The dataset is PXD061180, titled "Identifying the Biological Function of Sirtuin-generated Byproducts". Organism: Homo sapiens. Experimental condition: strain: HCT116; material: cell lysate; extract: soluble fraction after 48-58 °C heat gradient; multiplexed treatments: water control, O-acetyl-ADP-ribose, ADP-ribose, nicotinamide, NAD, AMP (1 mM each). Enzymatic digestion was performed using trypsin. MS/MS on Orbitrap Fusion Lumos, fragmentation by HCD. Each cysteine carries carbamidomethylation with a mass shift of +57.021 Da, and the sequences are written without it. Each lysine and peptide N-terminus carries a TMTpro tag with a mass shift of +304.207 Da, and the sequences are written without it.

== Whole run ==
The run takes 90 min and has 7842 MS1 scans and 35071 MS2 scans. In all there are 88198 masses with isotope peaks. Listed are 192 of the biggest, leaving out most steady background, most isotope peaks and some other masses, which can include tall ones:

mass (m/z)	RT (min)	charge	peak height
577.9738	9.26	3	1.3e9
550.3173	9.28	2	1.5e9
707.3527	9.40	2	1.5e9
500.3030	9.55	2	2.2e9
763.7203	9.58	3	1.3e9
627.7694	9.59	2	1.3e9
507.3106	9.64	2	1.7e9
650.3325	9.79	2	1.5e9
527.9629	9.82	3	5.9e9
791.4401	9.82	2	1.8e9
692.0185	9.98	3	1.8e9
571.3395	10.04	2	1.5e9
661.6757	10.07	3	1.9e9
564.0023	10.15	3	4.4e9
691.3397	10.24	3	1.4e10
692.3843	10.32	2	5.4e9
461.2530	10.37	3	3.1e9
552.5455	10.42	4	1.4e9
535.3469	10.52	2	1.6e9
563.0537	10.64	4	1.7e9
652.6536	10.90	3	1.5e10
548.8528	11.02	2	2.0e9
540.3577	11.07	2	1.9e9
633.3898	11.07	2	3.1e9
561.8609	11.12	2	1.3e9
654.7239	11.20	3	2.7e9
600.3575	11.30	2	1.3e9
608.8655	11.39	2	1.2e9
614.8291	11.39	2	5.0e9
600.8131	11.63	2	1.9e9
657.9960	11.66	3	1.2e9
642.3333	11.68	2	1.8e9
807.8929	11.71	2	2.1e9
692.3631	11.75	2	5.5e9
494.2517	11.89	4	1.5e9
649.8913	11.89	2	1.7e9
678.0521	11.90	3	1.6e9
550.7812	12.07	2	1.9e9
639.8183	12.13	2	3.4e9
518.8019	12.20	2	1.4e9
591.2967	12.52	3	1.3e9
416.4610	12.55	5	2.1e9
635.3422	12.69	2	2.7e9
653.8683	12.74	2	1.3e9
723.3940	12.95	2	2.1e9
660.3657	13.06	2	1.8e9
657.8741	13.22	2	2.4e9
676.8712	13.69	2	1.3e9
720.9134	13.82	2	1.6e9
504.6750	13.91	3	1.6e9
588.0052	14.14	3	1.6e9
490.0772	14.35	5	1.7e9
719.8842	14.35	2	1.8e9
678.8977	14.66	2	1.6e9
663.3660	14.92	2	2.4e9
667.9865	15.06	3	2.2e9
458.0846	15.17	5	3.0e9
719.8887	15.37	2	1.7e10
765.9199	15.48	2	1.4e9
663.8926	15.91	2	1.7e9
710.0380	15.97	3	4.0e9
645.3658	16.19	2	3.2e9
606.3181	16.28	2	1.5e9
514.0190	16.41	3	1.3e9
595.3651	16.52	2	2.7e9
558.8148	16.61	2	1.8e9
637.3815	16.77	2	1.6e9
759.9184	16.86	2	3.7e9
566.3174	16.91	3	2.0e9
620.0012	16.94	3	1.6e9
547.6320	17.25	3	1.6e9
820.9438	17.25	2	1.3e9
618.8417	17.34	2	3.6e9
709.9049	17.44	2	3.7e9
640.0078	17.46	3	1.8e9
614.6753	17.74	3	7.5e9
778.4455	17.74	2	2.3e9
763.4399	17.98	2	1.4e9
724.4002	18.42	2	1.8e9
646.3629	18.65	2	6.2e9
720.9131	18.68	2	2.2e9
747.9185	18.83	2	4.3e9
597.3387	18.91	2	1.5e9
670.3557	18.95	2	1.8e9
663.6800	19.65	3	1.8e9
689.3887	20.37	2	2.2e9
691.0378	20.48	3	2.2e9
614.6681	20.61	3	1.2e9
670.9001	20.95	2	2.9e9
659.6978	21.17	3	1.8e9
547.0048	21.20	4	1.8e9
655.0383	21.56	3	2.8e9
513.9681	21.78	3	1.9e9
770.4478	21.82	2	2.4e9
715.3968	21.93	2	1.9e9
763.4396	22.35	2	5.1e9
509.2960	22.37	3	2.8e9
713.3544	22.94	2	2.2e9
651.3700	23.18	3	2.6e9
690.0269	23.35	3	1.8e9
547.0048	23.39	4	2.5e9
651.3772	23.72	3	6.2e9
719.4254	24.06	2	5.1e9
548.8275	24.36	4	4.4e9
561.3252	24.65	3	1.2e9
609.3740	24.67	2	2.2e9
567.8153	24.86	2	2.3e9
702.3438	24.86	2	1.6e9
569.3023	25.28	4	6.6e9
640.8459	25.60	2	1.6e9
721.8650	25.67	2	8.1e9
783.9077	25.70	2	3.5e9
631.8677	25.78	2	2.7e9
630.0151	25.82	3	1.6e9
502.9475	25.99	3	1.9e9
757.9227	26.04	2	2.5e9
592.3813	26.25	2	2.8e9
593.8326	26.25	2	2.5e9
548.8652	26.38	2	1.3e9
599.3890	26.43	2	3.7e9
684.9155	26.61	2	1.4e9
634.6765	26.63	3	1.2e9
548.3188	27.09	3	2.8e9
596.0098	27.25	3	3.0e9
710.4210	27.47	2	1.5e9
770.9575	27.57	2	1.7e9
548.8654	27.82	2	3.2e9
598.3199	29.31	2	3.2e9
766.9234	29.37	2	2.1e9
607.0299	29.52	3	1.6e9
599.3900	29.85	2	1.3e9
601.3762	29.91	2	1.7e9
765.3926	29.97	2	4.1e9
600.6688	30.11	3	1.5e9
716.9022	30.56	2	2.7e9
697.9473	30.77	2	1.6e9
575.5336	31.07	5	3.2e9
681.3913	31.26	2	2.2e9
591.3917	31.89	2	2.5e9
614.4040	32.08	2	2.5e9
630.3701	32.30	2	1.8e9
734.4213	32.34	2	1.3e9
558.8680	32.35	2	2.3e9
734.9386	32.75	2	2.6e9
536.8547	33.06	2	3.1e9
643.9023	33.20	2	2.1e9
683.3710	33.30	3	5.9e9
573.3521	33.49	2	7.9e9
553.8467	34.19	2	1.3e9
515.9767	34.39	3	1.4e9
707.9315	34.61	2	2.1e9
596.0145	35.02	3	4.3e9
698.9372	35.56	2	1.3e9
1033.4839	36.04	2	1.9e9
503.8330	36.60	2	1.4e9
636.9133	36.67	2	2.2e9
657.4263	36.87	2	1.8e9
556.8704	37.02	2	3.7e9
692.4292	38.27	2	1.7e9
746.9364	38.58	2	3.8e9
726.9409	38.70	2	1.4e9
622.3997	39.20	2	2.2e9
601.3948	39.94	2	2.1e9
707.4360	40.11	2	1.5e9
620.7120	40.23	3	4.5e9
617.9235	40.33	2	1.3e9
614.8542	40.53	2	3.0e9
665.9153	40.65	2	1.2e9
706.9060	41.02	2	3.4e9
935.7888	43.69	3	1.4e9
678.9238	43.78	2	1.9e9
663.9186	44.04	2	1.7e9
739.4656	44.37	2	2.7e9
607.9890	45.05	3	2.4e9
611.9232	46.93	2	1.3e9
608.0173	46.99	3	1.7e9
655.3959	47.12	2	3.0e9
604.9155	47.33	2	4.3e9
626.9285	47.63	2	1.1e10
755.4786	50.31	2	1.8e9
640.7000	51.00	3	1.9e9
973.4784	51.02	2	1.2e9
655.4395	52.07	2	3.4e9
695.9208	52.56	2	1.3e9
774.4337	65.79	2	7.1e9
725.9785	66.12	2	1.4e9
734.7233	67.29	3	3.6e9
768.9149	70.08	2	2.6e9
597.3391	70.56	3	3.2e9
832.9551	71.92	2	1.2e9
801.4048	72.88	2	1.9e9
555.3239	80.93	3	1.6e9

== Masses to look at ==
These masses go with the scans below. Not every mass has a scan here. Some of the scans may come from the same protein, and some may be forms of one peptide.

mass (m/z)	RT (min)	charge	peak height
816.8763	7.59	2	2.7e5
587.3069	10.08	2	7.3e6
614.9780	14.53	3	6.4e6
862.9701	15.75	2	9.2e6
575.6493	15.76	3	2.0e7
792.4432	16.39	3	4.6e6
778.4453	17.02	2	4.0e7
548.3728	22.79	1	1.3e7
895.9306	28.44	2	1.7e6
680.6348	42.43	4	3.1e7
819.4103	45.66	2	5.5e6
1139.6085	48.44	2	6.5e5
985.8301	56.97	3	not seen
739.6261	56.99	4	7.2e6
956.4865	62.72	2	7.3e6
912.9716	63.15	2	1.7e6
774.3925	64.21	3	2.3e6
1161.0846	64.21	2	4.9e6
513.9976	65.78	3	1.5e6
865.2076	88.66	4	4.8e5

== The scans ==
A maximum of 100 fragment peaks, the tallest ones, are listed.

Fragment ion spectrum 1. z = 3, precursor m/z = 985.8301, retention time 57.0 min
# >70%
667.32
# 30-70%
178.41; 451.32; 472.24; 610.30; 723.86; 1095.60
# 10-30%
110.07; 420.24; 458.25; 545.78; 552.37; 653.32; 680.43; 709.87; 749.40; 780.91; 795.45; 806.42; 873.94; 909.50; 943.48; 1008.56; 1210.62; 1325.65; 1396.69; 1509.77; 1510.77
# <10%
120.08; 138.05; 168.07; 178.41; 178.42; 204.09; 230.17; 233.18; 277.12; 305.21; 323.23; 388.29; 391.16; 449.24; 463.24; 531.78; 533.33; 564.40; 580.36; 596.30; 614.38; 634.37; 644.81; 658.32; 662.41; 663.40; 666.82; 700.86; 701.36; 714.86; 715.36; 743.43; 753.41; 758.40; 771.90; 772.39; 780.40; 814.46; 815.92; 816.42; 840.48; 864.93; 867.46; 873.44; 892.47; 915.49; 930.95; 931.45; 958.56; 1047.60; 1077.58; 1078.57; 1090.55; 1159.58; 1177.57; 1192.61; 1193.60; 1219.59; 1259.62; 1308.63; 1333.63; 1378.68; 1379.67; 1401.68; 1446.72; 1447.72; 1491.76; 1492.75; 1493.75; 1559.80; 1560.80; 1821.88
Candidates, best first:
1) DLTDGHFENILADN(deam)SVNDQTK 0.99
Source protein: Serpin B5 (SERPINB5, P36952)
Fragment matches: 451.32 is y1+, 552.37 is y2+, 680.43 is y3+, 795.45 is y4+, 909.50 is y5+, 1008.56 is y6+, 1095.60 is y7+, 1210.62 is y8+, 1325.65 is y9+, 1396.69 is y10+, 1509.77 is y11+, 420.24 is b1+, 533.33 is b2+, 634.37 is b3+, 749.40 is b4+, 806.42 is b5+, 943.48 is b6+, 472.24 is b6++, 1090.55 is b7+, 545.78 is b7++, 1219.59 is b8+, 610.30 is b8++, 1333.63 is b9+, 667.32 is b9++, 1446.72 is b10+, 723.86 is b10++, 1559.80 is b11+, 780.40 is b11++, 815.92 is b12++, 873.44 is b13++, 930.95 is b14++, 662.41 is y3-H2O+, 663.40 is y3-NH3+, 892.47 is y5-NH3+, 1077.58 is y7-H2O+, 1078.57 is y7-NH3+, 1192.61 is y8-H2O+, 1193.60 is y8-NH3+, 1308.63 is y9-NH3+, 1378.68 is y10-H2O+, 1379.67 is y10-NH3+, 1491.76 is y11-H2O+, 1492.75 is y11-NH3+, 1259.62 is y20-H2O++, 463.24 is b6-H2O++, 658.32 is b9-H2O++, 714.86 is b10-H2O++, 771.90 is b11-NH3++, 864.93 is b13-NH3++, 915.49 is a6+, 277.12 is FE internal, 391.16 is FEN internal, 110.07 is Imm-H, 120.08 is Imm-F, 305.21 is tag ion, 772.39 is b11-NH3++ isotope, 780.91 is b11++ isotope, 816.42 is b12++ isotope, 873.94 is b13++ isotope, 931.45 is b14++ isotope, 1493.75 is y11-NH3+ isotope, 1510.77 is y11+ isotope, 1560.80 is b11+ isotope

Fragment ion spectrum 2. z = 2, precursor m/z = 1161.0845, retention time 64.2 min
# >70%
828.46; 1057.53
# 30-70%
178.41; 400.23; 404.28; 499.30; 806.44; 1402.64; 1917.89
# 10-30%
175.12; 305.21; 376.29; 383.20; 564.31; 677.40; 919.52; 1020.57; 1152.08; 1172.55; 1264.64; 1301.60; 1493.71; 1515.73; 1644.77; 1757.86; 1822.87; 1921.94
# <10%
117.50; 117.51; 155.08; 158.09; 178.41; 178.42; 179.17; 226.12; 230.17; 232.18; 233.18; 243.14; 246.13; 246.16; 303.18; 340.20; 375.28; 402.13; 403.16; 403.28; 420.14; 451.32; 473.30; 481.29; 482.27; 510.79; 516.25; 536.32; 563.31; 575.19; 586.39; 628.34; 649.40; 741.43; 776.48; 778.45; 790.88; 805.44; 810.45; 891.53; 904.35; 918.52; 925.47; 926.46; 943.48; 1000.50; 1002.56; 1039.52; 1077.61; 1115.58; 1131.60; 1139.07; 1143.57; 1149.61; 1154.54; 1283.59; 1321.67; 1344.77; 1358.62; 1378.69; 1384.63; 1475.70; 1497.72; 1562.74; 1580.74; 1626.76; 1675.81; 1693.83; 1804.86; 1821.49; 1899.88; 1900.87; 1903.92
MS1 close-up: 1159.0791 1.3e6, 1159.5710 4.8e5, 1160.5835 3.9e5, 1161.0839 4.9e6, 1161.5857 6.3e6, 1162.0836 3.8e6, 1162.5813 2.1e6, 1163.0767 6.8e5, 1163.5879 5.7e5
Candidates, best first:
1) VCLEITEDGGDSIEVPGAR 0.99
Source protein: Serpin B5 (SERPINB5, P36952)
Fragment matches: 175.12 is y1+, 246.16 is y2+, 303.18 is y3+, 400.23 is y4+, 499.30 is y5+, 628.34 is y6+, 741.43 is y7+, 828.46 is y8+, 943.48 is y9+, 1000.50 is y10+, 1057.53 is y11+, 1172.55 is y12+, 1301.60 is y13+, 1402.64 is y14+, 1515.73 is y15+, 1644.77 is y16+, 1757.86 is y17+, 1917.89 is y18+, 404.28 is b1+, 564.31 is b2+, 677.40 is b3+, 806.44 is b4+, 919.52 is b5+, 1020.57 is b6+, 1149.61 is b7+, 1264.64 is b8+, 1321.67 is b9+, 1378.69 is b10+, 1493.71 is b11+, 1580.74 is b12+, 1693.83 is b13+, 1822.87 is b14+, 1921.94 is b15+, 158.09 is y1-NH3+, 383.20 is y4-NH3+, 482.27 is y5-NH3+, 810.45 is y8-H2O+, 925.47 is y9-H2O+, 926.46 is y9-NH3+, 1039.52 is y11-H2O+, 1154.54 is y12-H2O+, 1283.59 is y13-H2O+, 1384.63 is y14-H2O+, 1497.72 is y15-H2O+, 1626.76 is y16-H2O+, 1899.88 is y18-H2O+, 1900.87 is y18-NH3+, 1002.56 is b6-H2O+, 1131.60 is b7-H2O+, 1475.70 is b11-H2O+, 1562.74 is b12-H2O+, 1675.81 is b13-H2O+, 1804.86 is b14-H2O+, 1903.92 is b15-H2O+, 376.29 is a1+, 536.32 is a2+, 649.40 is a3+, 778.45 is a4+, 891.53 is a5+, 1152.08 is p-H2O++, 155.08 is PG internal, 226.12 is PGA internal, 403.16 is CLE internal, 516.25 is CLEI internal, 305.21 is tag ion

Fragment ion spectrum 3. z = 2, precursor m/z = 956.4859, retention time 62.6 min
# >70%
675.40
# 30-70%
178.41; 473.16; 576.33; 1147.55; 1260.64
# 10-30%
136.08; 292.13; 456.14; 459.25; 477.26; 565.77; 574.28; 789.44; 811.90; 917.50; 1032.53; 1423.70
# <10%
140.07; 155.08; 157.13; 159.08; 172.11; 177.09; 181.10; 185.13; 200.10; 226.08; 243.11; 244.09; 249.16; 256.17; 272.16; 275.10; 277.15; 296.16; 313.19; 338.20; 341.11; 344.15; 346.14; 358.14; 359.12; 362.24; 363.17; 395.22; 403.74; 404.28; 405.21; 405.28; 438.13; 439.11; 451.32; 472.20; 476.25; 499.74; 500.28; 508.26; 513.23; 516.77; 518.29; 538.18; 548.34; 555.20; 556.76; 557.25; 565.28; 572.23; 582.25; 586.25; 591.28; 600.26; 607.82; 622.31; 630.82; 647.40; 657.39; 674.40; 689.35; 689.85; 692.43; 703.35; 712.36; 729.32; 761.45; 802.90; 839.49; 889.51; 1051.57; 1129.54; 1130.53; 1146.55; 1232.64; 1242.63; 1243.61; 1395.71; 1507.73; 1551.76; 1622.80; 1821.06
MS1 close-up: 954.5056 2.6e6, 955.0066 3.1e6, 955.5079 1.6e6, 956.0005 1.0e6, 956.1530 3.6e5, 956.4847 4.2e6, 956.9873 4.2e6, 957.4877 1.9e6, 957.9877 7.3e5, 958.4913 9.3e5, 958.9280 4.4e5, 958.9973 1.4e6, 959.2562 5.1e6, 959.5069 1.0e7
Candidates, best first:
1) GDVVNQDDLYQALAS 0.99
Source protein: Glyoxylate reductase/hydroxypyruvate reductase (GRHPR, Q9UBQ7)
Fragment matches: 177.09 is y2+, 362.24 is b1+, 477.26 is b2+, 576.33 is b3+, 675.40 is b4+, 789.44 is b5+, 917.50 is b6+, 1032.53 is b7+, 1147.55 is b8+, 1260.64 is b9+, 1423.70 is b10+, 1551.76 is b11+, 1622.80 is b12+, 159.08 is y2-H2O+, 272.16 is y3-H2O+, 459.25 is b2-H2O+, 657.39 is b4-H2O+, 1129.54 is b8-H2O+, 1130.53 is b8-NH3+, 1242.63 is b9-H2O+, 1243.61 is b9-NH3+, 548.34 is a3+, 647.40 is a4+, 761.45 is a5+, 889.51 is a6+, 1232.64 is a9+, 1395.71 is a10+, 157.13 is AL-CO internal, 172.11 is QA-CO internal, 185.13 is AL internal, 200.10 is QA internal, 243.11 is NQ internal, 244.09 is QD internal, 249.16 is LY-CO internal, 256.17 is ALA internal, 277.15 is LY internal, 292.13 is YQ internal, 313.19 is VVN internal, 344.15 is DDL internal, 358.14 is NQD internal, 359.12 is QDD internal, 363.17 is YQA internal, 405.21 is LYQ internal, 472.20 is QDDL internal, 473.16 is NQDD internal, 476.25 is LYQA internal, 136.08 is Imm-Y

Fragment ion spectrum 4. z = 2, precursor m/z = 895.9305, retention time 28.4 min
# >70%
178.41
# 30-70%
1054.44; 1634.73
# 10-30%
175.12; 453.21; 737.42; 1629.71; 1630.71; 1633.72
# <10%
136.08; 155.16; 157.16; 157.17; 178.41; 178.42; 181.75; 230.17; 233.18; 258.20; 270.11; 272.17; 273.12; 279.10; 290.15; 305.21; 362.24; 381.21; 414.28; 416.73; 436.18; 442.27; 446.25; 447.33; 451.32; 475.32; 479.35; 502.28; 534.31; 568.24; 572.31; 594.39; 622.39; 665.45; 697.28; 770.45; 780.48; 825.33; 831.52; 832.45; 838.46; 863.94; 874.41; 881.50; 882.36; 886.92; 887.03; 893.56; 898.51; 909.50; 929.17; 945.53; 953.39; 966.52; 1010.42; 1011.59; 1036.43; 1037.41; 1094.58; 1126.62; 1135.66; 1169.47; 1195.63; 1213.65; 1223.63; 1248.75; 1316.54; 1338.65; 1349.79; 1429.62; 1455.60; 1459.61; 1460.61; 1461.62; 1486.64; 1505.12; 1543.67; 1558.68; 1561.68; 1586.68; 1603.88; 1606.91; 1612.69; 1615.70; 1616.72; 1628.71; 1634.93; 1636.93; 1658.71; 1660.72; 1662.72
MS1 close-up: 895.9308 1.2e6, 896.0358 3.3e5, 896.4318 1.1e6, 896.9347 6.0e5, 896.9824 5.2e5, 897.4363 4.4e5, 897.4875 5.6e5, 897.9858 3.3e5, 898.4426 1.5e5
Candidates, best first:
1) GLFDTAGQEDYDR 0.99
Source protein: Cell division control protein 42 homolog (CDC42, P60953)
Fragment matches: 175.12 is y1+, 290.15 is y2+, 453.21 is y3+, 568.24 is y4+, 697.28 is y5+, 825.33 is y6+, 882.36 is y7+, 953.39 is y8+, 1054.44 is y9+, 1169.47 is y10+, 1316.54 is y11+, 1429.62 is y12+, 362.24 is b1+, 475.32 is b2+, 622.39 is b3+, 737.42 is b4+, 838.46 is b5+, 909.50 is b6+, 966.52 is b7+, 1094.58 is b8+, 1223.63 is b9+, 1338.65 is b10+, 273.12 is y2-NH3+, 436.18 is y3-NH3+, 1036.43 is y9-H2O+, 1037.41 is y9-NH3+, 447.33 is a2+, 594.39 is a3+, 881.50 is a6+, 1195.63 is a9+, 886.92 is p-H2O++, 136.08 is Imm-Y, 305.21 is tag ion

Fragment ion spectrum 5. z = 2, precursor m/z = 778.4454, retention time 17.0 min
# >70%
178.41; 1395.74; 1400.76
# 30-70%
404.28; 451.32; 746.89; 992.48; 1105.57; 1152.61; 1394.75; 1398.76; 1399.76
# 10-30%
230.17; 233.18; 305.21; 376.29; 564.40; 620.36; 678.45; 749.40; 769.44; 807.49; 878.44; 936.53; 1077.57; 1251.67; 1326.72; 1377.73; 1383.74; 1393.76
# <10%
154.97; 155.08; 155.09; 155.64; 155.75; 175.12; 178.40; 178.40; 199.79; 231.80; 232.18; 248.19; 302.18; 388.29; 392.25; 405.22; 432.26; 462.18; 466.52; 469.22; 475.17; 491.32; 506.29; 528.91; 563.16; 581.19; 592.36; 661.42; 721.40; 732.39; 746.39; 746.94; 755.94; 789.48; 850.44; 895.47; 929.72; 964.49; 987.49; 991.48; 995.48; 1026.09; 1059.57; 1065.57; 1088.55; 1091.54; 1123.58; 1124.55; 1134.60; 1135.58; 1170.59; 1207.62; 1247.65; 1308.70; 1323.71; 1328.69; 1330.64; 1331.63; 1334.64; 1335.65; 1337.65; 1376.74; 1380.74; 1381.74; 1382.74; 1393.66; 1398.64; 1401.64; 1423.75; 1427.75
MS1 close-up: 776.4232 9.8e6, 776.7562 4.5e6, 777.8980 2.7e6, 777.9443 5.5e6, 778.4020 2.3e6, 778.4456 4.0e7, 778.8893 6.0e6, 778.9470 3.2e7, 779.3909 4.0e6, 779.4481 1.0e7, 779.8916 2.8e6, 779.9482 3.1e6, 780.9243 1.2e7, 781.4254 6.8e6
Candidates, best first:
1) VSEEENLK 0.99
Source protein: RRP15-like protein (RRP15, Q9Y3B9)
Fragment matches: 451.32 is y1+, 564.40 is y2+, 678.45 is y3+, 807.49 is y4+, 936.53 is y5+, 1065.57 is y6+, 1152.61 is y7+, 404.28 is b1+, 491.32 is b2+, 620.36 is b3+, 749.40 is b4+, 878.44 is b5+, 992.48 is b6+, 1105.57 is b7+, 661.42 is y3-NH3+, 789.48 is y4-H2O+, 1134.60 is y7-H2O+, 1135.58 is y7-NH3+, 1088.55 is b7-NH3+, 376.29 is a1+, 592.36 is a3+, 721.40 is a4+, 850.44 is a5+, 964.49 is a6+, 1077.57 is a7+, 769.44 is p-H2O++, 475.17 is SEEE internal, 305.21 is tag ion

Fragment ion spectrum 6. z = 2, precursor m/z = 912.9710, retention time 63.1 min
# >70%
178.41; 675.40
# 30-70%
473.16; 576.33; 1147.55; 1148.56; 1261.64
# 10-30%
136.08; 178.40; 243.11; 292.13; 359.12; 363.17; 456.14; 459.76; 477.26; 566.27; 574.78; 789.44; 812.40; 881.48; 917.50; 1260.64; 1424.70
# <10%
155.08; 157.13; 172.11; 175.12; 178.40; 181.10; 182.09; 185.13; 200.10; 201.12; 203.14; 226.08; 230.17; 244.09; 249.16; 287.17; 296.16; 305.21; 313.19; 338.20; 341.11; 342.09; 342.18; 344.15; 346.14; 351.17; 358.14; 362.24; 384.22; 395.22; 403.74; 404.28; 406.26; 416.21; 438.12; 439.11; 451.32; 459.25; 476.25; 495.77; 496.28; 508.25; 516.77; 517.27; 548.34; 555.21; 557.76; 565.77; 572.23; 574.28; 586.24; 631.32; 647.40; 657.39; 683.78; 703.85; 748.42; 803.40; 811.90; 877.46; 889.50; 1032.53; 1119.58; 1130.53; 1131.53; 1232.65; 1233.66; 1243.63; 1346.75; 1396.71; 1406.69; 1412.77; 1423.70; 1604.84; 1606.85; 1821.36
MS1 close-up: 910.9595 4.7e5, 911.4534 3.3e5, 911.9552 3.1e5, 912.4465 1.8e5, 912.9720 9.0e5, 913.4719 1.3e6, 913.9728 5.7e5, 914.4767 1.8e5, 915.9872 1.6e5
Relative to scan 3, the neutral mass is about 87.03 Da lighter. Recurring here: that scan's b3+, b4+, b5+, b6+, b7+, b8+, b9+ and b10+.
Candidates, best first:
1) GDVVNQDDLYQALA 0.99
Source protein: Glyoxylate reductase/hydroxypyruvate reductase (GRHPR, Q9UBQ7)
Fragment matches: 203.14 is y2+, 362.24 is b1+, 477.26 is b2+, 576.33 is b3+, 675.40 is b4+, 789.44 is b5+, 917.50 is b6+, 1032.53 is b7+, 1147.55 is b8+, 1260.64 is b9+, 1423.70 is b10+, 185.13 is y2-H2O+, 384.22 is y4-H2O+, 459.25 is b2-H2O+, 657.39 is b4-H2O+, 1130.53 is b8-NH3+, 548.34 is a3+, 647.40 is a4+, 889.50 is a6+, 1232.65 is a9+, 313.19 is VVN internal, 342.18 is VNQ internal, 344.15 is DDL internal, 358.14 is NQD internal, 359.12 is QDD internal, 363.17 is YQA internal, 473.16 is NQDD internal, 476.25 is LYQA internal, 136.08 is Imm-Y, 305.21 is tag ion, 1131.53 is b8-NH3+ isotope, 1148.56 is b8+ isotope, 1261.64 is b9+ isotope

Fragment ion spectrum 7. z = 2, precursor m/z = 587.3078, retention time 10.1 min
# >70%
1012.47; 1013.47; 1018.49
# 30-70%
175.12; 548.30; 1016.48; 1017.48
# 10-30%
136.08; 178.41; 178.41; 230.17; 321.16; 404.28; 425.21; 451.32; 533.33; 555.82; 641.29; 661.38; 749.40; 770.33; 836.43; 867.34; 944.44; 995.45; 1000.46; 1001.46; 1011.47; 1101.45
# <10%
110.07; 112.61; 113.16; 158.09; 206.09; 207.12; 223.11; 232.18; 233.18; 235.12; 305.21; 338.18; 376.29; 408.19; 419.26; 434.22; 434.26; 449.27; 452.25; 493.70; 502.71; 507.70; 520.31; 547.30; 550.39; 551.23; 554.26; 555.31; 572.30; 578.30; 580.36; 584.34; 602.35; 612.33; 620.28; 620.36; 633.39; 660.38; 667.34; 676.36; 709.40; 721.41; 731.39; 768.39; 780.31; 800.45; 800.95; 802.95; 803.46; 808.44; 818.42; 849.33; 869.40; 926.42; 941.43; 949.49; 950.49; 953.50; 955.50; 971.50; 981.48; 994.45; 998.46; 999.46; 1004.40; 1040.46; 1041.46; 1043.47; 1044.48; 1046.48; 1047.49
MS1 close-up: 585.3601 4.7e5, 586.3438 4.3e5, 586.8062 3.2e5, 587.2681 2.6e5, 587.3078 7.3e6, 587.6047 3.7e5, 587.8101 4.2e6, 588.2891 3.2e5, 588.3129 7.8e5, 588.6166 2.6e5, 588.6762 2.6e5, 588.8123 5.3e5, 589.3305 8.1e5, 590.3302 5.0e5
Candidates, best first:
1) VESESYR 0.99
Source protein: Enolase-phosphatase E1 (ENOPH1, Q9UHY7)
Fragment matches: 175.12 is y1+, 338.18 is y2+, 425.21 is y3+, 554.26 is y4+, 641.29 is y5+, 770.33 is y6+, 404.28 is b1+, 533.33 is b2+, 620.36 is b3+, 749.40 is b4+, 836.43 is b5+, 158.09 is y1-NH3+, 321.16 is y2-NH3+, 408.19 is y3-NH3+, 602.35 is b3-H2O+, 731.39 is b4-H2O+, 818.42 is b5-H2O+, 981.48 is b6-H2O+, 376.29 is a1+, 721.41 is a4+, 808.44 is a5+, 578.30 is p-H2O++, 136.08 is Imm-Y, 305.21 is tag ion

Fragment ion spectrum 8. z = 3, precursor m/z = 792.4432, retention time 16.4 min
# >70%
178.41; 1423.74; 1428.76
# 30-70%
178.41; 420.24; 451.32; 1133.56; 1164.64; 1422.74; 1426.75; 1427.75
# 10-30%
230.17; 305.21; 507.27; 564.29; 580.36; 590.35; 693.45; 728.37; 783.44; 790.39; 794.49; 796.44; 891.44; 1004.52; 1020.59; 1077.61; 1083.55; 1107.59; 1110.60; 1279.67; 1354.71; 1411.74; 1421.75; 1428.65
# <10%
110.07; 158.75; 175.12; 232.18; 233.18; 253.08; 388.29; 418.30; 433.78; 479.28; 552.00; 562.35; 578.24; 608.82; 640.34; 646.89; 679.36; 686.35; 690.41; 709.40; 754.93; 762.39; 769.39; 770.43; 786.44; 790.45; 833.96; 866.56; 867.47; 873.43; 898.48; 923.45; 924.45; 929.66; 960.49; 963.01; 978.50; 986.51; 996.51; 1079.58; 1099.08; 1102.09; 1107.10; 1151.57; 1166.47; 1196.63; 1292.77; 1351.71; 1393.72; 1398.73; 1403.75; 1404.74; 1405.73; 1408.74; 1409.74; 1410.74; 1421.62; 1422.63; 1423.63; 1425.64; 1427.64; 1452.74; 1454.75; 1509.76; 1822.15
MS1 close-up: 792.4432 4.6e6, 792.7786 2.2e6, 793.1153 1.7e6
Candidates, best first:
1) KEPSEISEASEEK 0.99
Source protein: Histone-lysine N-methyltransferase SETD1A (SETD1A, O15047)
Fragment matches: 451.32 is y1+, 580.36 is y2+, 709.40 is y3+, 796.44 is y4+, 867.47 is y5+, 996.51 is y6+, 1083.55 is y7+, 1196.63 is y8+, 1509.76 is y11+, 866.56 is b2+, 433.78 is b2++, 590.35 is b5++, 1292.77 is b6+, 646.89 is b6++, 690.41 is b7++, 754.93 is b8++, 790.45 is b9++, 833.96 is b10++, 898.48 is b11++, 963.01 is b12++, 562.35 is y2-H2O+, 978.50 is y6-H2O+, 786.44 is p-H2O+++, 305.21 is tag ion

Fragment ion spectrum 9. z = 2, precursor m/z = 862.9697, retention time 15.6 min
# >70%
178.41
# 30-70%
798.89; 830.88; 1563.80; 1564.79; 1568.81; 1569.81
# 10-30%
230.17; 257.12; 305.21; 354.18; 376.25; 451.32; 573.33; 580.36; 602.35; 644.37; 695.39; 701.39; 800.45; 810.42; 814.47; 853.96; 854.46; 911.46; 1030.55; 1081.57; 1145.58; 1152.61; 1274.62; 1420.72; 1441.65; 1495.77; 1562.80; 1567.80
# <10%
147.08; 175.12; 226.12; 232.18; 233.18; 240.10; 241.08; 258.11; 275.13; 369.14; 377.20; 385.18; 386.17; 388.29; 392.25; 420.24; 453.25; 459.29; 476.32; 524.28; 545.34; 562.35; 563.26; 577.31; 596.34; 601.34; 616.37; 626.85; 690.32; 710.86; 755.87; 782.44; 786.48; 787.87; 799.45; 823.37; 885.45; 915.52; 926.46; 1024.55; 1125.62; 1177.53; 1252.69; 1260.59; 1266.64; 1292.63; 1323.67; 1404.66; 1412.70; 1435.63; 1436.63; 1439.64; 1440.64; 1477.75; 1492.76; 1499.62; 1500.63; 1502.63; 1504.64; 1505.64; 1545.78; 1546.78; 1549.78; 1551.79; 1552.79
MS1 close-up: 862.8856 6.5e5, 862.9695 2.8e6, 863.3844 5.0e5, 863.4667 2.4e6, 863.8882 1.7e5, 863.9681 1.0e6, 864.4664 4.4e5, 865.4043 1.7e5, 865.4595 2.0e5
Candidates, best first:
1) PGNAGLTDDEK 0.99
Source protein: Enolase-phosphatase E1 (ENOPH1, Q9UHY7)
Fragment matches: 451.32 is y1+, 580.36 is y2+, 695.39 is y3+, 810.42 is y4+, 911.46 is y5+, 1024.55 is y6+, 1081.57 is y7+, 1152.61 is y8+, 1266.64 is y9+, 1323.67 is y10+, 459.29 is b2+, 573.33 is b3+, 644.37 is b4+, 701.39 is b5+, 814.47 is b6+, 915.52 is b7+, 1030.55 is b8+, 1145.58 is b9+, 1274.62 is b10+, 562.35 is y2-H2O+, 545.34 is a3+, 616.37 is a4+, 786.48 is a6+, 853.96 is p-H2O++, 854.46 is p-NH3++, 305.21 is tag ion

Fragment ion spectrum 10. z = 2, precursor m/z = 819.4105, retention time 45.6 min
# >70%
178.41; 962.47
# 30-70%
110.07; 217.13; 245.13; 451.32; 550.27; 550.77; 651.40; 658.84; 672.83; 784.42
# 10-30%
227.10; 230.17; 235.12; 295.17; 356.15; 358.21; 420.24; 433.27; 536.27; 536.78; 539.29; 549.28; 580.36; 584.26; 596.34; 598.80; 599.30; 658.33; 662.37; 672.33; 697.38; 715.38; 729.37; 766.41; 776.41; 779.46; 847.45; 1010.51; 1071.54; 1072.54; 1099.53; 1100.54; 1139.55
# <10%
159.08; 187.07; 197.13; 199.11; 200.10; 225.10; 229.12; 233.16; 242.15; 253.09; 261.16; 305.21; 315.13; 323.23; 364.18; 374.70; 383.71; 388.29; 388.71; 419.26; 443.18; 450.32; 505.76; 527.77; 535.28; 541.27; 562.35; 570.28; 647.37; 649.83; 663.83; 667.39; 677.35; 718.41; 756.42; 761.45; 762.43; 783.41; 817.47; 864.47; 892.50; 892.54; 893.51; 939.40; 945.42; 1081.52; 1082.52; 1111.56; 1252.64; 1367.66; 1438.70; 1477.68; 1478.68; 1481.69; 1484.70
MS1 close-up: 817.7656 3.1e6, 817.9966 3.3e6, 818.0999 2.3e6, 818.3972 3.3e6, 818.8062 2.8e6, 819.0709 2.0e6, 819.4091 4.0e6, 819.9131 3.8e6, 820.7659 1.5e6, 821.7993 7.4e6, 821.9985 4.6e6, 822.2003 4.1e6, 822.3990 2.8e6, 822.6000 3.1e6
Candidates, best first:
1) DELNADHPFIY 0.99
Source protein: Serpin B5 (SERPINB5, P36952)
Fragment matches: 295.17 is y2+, 539.29 is y4+, 420.24 is b1+, 549.28 is b2+, 662.37 is b3+, 776.41 is b4+, 847.45 is b5+, 962.47 is b6+, 1099.53 is b7+, 550.27 is b7++, 598.80 is b8++, 672.33 is b9++, 1081.52 is b7-H2O+, 541.27 is b7-H2O++, 1071.54 is a7+, 358.21 is PFI internal, 110.07 is Imm-H, 305.21 is tag ion, 550.77 is b7++ isotope, 1072.54 is a7+ isotope, 1082.52 is b7-H2O+ isotope, 1100.54 is b7+ isotope

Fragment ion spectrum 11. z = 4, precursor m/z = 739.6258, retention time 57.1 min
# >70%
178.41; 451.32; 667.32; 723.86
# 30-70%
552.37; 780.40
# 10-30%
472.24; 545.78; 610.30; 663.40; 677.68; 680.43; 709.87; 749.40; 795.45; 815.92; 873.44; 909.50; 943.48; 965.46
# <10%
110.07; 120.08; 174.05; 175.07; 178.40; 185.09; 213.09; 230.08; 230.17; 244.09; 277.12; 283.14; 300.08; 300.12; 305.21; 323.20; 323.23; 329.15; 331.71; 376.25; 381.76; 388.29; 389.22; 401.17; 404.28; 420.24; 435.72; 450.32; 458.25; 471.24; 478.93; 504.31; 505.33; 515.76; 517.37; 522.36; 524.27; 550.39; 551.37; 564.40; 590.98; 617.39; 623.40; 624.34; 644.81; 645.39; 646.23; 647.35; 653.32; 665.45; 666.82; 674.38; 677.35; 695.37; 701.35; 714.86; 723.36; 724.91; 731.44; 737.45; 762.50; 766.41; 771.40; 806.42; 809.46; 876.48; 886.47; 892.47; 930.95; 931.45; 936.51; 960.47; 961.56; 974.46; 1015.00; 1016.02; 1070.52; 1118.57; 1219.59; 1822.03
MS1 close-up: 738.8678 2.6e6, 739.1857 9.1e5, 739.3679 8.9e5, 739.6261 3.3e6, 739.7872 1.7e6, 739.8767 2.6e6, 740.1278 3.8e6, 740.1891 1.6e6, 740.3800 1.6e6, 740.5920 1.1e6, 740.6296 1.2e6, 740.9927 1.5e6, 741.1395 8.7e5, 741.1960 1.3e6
The same neutral mass as scan 1, in a different charge state and at about the same time. Shared peaks include that scan's b12++, b13++, b14++, y1+, y2+, y3+, y4+ and y5+.
Candidates, best first:
1) DLTDGHFENILADN(deam)SVNDQTK 0.90
Source protein: Serpin B5 (SERPINB5, P36952)
Fragment matches: 451.32 is y1+, 552.37 is y2+, 680.43 is y3+, 795.45 is y4+, 909.50 is y5+, 420.24 is b1+, 749.40 is b4+, 806.42 is b5+, 943.48 is b6+, 472.24 is b6++, 545.78 is b7++, 1219.59 is b8+, 610.30 is b8++, 667.32 is b9++, 723.86 is b10++, 780.40 is b11++, 815.92 is b12++, 873.44 is b13++, 930.95 is b14++, 974.46 is b15++, 663.40 is y3-NH3+, 331.71 is y3-H2O++, 389.22 is y4-H2O++, 892.47 is y5-NH3+, 714.86 is b10-H2O++, 771.40 is b11-H2O++, 965.46 is b15-H2O++, 1015.00 is b16-H2O++, 505.33 is a2+, 230.08 is ND internal, 244.09 is EN internal, 277.12 is FE internal, 329.15 is VND internal, 110.07 is Imm-H, 120.08 is Imm-F, 305.21 is tag ion, 931.45 is b14++ isotope

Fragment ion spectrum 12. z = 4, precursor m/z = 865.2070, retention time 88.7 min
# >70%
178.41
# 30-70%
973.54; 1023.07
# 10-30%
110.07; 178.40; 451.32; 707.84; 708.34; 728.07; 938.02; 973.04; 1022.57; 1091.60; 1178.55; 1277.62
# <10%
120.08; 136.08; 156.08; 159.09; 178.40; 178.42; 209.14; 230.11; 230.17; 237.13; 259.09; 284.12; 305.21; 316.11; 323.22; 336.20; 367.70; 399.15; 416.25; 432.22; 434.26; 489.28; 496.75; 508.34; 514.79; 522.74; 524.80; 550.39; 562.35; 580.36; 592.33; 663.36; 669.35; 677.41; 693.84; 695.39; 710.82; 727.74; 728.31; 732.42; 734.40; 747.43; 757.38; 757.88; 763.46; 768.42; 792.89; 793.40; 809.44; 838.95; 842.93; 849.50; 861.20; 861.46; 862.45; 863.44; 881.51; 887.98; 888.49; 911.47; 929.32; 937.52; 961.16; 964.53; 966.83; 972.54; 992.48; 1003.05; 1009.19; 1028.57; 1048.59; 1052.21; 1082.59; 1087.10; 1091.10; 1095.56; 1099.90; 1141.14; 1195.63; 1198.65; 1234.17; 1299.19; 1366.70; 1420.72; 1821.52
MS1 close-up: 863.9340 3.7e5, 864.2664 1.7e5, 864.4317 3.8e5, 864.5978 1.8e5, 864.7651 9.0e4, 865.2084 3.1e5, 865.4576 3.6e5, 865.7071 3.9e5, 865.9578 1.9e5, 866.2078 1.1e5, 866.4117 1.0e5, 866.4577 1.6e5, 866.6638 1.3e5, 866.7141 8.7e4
Relative to scan 9, the neutral mass is about 1732.87 Da heavier. Recurring here: scan 9's y1+, y2+, y3+ and y5+.
Candidates, best first:
1) EASAAEEADVHVAVVVRPGNAGLTDDEK 0.99
Source protein: Enolase-phosphatase E1 (ENOPH1, Q9UHY7)
Fragment matches: 451.32 is y1+, 580.36 is y2+, 695.39 is y3+, 911.47 is y5+, 1420.72 is y11+, 887.98 is y14++, 937.52 is y15++, 973.04 is y16++, 1022.57 is y17++, 1091.10 is y18++, 727.74 is y18+++, 434.26 is b1+, 592.33 is b3+, 663.36 is b4+, 734.40 is b5+, 863.44 is b6+, 992.48 is b7+, 1178.55 is b9+, 1277.62 is b10+, 707.84 is b11++, 757.38 is b12++, 792.89 is b13++, 562.35 is y2-H2O+, 793.40 is y4-NH3+, 964.53 is y16-NH3++, 1082.59 is y18-NH3++, 230.11 is ASA internal, 316.11 is EAD internal, 336.20 is VHV internal, 110.07 is Imm-H, 305.21 is tag ion, 708.34 is b11++ isotope, 728.07 is y18+++ isotope, 757.88 is b12++ isotope, 888.49 is y14++ isotope, 973.54 is y16++ isotope, 1091.60 is y18++ isotope

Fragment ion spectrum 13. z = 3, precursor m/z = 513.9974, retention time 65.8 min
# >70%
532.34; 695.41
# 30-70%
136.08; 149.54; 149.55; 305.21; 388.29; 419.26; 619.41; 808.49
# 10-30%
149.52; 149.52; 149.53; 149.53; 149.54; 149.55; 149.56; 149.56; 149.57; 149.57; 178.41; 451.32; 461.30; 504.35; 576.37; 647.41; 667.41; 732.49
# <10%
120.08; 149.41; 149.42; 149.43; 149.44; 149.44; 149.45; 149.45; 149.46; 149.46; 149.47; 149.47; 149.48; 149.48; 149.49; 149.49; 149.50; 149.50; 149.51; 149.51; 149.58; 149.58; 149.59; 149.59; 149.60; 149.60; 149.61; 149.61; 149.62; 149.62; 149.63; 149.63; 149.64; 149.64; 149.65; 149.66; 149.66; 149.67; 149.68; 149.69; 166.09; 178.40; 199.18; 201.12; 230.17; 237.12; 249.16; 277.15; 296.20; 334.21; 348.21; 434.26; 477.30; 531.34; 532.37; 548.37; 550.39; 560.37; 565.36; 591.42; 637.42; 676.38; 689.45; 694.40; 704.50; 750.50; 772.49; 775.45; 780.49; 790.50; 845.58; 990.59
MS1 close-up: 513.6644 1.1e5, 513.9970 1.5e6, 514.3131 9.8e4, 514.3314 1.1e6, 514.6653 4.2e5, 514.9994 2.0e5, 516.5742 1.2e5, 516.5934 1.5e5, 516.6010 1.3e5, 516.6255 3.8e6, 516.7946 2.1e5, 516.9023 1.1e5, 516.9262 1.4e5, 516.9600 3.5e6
Candidates, best first:
1) NLYIIS(-h2o)VK 0.90
Source protein: Large ribosomal subunit protein uL14 (RPL23, P62829)
Fragment matches: 451.32 is y1+, 550.39 is y2+, 619.41 is y3+, 732.49 is y4+, 845.58 is y5+, 419.26 is b1+, 532.34 is b2+, 695.41 is b3+, 808.49 is b4+, 990.59 is b6+, 532.37 is y2-H2O+, 504.35 is a2+, 667.41 is a3+, 780.49 is a4+, 296.20 is IIS(-h2o) internal, 136.08 is Imm-Y, 305.21 is tag ion

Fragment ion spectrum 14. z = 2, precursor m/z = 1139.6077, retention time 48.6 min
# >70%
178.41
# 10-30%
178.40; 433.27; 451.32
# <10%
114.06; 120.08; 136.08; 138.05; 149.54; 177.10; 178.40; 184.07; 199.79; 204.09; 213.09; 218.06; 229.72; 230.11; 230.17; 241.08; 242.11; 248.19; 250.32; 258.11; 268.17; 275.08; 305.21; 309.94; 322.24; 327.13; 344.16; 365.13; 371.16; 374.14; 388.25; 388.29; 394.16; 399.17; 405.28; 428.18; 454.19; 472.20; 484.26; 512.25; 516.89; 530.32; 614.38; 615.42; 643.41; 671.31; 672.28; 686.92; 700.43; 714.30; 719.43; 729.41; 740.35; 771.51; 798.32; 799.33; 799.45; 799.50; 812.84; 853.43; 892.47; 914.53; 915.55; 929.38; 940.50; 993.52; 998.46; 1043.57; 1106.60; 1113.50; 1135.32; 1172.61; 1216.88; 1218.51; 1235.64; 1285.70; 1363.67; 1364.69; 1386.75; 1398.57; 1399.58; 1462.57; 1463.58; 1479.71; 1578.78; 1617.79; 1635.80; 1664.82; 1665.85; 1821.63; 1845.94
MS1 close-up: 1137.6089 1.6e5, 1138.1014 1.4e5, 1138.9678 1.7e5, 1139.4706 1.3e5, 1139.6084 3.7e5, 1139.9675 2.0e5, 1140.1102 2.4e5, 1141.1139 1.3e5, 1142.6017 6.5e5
Candidates, best first:
1) QPIGVDEEITYDYK 0.99
Source protein: Histone-lysine N-methyltransferase SETD1A (SETD1A, O15047)
Fragment matches: 451.32 is y1+, 614.38 is y2+, 729.41 is y3+, 892.47 is y4+, 993.52 is y5+, 1106.60 is y6+, 1235.64 is y7+, 1364.69 is y8+, 1479.71 is y9+, 1578.78 is y10+, 1635.80 is y11+, 1845.94 is y13+, 433.27 is b1+, 530.32 is b2+, 643.41 is b3+, 700.43 is b4+, 799.50 is b5+, 914.53 is b6+, 1043.57 is b7+, 1172.61 is b8+, 1285.70 is b9+, 1386.75 is b10+, 1664.82 is b12+, 1617.79 is y11-H2O+, 405.28 is a1+, 615.42 is a3+, 771.51 is a5+, 268.17 is PIG internal, 136.08 is Imm-Y, 305.21 is tag ion

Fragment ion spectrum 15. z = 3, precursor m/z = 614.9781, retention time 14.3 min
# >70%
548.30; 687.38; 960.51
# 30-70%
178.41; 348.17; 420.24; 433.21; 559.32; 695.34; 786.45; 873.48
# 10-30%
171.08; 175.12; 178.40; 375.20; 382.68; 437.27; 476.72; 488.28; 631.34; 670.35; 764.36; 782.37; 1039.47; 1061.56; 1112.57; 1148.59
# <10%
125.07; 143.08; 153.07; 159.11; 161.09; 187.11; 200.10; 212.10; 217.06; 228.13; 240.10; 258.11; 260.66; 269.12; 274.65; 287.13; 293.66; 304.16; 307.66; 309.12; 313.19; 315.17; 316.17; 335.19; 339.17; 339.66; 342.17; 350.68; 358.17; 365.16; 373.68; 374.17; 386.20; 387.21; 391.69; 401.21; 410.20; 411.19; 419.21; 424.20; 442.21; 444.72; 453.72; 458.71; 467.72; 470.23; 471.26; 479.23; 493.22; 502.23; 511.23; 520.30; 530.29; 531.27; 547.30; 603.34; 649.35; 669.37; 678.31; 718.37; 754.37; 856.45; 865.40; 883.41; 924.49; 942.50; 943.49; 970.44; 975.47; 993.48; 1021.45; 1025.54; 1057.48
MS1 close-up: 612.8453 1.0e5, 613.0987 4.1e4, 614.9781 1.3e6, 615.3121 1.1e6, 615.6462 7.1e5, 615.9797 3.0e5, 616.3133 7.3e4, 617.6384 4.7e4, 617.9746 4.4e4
Candidates, best first:
1) DQM(ox)STSSVQALAER 0.99
Source protein: Syntaxin-6 (STX6, O43752)
Fragment matches: 175.12 is y1+, 304.16 is y2+, 375.20 is y3+, 488.28 is y4+, 559.32 is y5+, 687.38 is y6+, 786.45 is y7+, 873.48 is y8+, 960.51 is y9+, 1061.56 is y10+, 1148.59 is y11+, 420.24 is b1+, 548.30 is b2+, 695.34 is b3+, 782.37 is b4+, 883.41 is b5+, 970.44 is b6+, 1057.48 is b7+, 287.13 is y2-NH3+, 358.17 is y3-NH3+, 471.26 is y4-NH3+, 669.37 is y6-H2O+, 670.35 is y6-NH3+, 335.19 is y6-H2O++, 856.45 is y8-NH3+, 942.50 is y9-H2O+, 943.49 is y9-NH3+, 530.29 is b2-H2O+, 631.34 is b3-CH4SO+, 678.31 is b3-NH3+, 718.37 is b4-CH4SO+, 764.36 is b4-H2O+, 865.40 is b5-H2O+, 993.48 is b7-CH4SO+, 1039.47 is b7-H2O+, 520.30 is a2+, 754.37 is a4+, 159.11 is SV-CO internal, 187.11 is SV internal, 200.10 is QA internal, 228.13 is VQ internal, 313.19 is QAL internal, 315.17 is SVQ internal, 386.20 is SVQA internal

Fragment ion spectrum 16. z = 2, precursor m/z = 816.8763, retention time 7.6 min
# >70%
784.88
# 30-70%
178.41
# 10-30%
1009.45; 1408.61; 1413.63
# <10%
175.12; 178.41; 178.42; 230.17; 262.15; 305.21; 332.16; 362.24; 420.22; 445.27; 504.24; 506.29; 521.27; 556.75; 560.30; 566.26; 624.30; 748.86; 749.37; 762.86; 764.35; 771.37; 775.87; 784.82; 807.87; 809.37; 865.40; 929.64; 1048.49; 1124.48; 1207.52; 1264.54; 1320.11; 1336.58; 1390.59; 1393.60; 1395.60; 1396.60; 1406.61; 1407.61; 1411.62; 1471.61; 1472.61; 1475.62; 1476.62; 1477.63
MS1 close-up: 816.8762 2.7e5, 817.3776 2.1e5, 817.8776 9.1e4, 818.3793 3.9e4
Candidates, best first:
1) GM(ox)DGSTNETASSR 0.90
Source protein: RRP15-like protein (RRP15, Q9Y3B9)
Fragment matches: 175.12 is y1+, 262.15 is y2+, 420.22 is y4+, 521.27 is y5+, 764.35 is y7+, 865.40 is y8+, 1009.45 is y10+, 1124.48 is y11+, 362.24 is b1+, 624.30 is b3+, 332.16 is y3-NH3+, 504.24 is y5-NH3+, 1207.52 is y12-CH4SO+, 445.27 is b2-CH4SO+, 560.30 is b3-CH4SO+, 1048.49 is b8-CH4SO+, 784.88 is p-CH4SO++, 807.87 is p-H2O++, 305.21 is tag ion

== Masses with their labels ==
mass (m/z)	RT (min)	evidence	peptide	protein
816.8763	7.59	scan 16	GM(ox)DGSTNETASSR	RRP15
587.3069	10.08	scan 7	VESESYR	ENOPH1
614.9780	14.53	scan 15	DQM(ox)STSSVQALAER	STX6
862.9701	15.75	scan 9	PGNAGLTDDEK	ENOPH1
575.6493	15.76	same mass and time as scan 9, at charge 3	PGNAGLTDDEK	ENOPH1
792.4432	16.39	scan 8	KEPSEISEASEEK	SETD1A
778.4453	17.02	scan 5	VSEEENLK	RRP15
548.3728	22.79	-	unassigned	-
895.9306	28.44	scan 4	GLFDTAGQEDYDR	CDC42
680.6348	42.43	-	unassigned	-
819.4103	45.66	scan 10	DELNADHPFIY	SERPINB5
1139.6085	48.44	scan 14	QPIGVDEEITYDYK	SETD1A
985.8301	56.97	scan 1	DLTDGHFENILADN(deam)SVNDQTK	SERPINB5
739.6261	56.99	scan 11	DLTDGHFENILADN(deam)SVNDQTK	SERPINB5
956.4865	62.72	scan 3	GDVVNQDDLYQALAS	GRHPR
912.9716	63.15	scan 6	GDVVNQDDLYQALA	GRHPR
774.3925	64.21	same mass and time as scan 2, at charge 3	VCLEITEDGGDSIEVPGAR	SERPINB5
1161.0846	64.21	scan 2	VCLEITEDGGDSIEVPGAR	SERPINB5
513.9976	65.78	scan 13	NLYIIS(-h2o)VK	RPL23
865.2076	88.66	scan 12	EASAAEEADVHVAVVVRPGNAGLTDDEK	ENOPH1

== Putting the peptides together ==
- Scans 1, 2, 10 and 11: 3 peptides of Serpin B5 (SERPINB5, P36952). These scans cover residues 138-158, 322-340 and 346-356 of its 375 residues.
- Scans 3 and 6: 2 peptides of Glyoxylate reductase/hydroxypyruvate reductase (GRHPR, Q9UBQ7). These scans cover residues 246-260 of its 328 residues.
- Scans 5 and 16: 2 peptides of RRP15-like protein (RRP15, Q9Y3B9). These scans cover residues 10-17 and 216-228 of its 282 residues.
- Scans 7, 9 and 12: 3 peptides of Enolase-phosphatase E1 (ENOPH1, Q9UHY7). These scans cover residues 188-194 and 216-243 of its 261 residues.
- Scans 8 and 14: 2 peptides of Histone-lysine N-methyltransferase SETD1A (SETD1A, O15047). These scans cover residues 898-910 and 1672-1685 of its 1707 residues.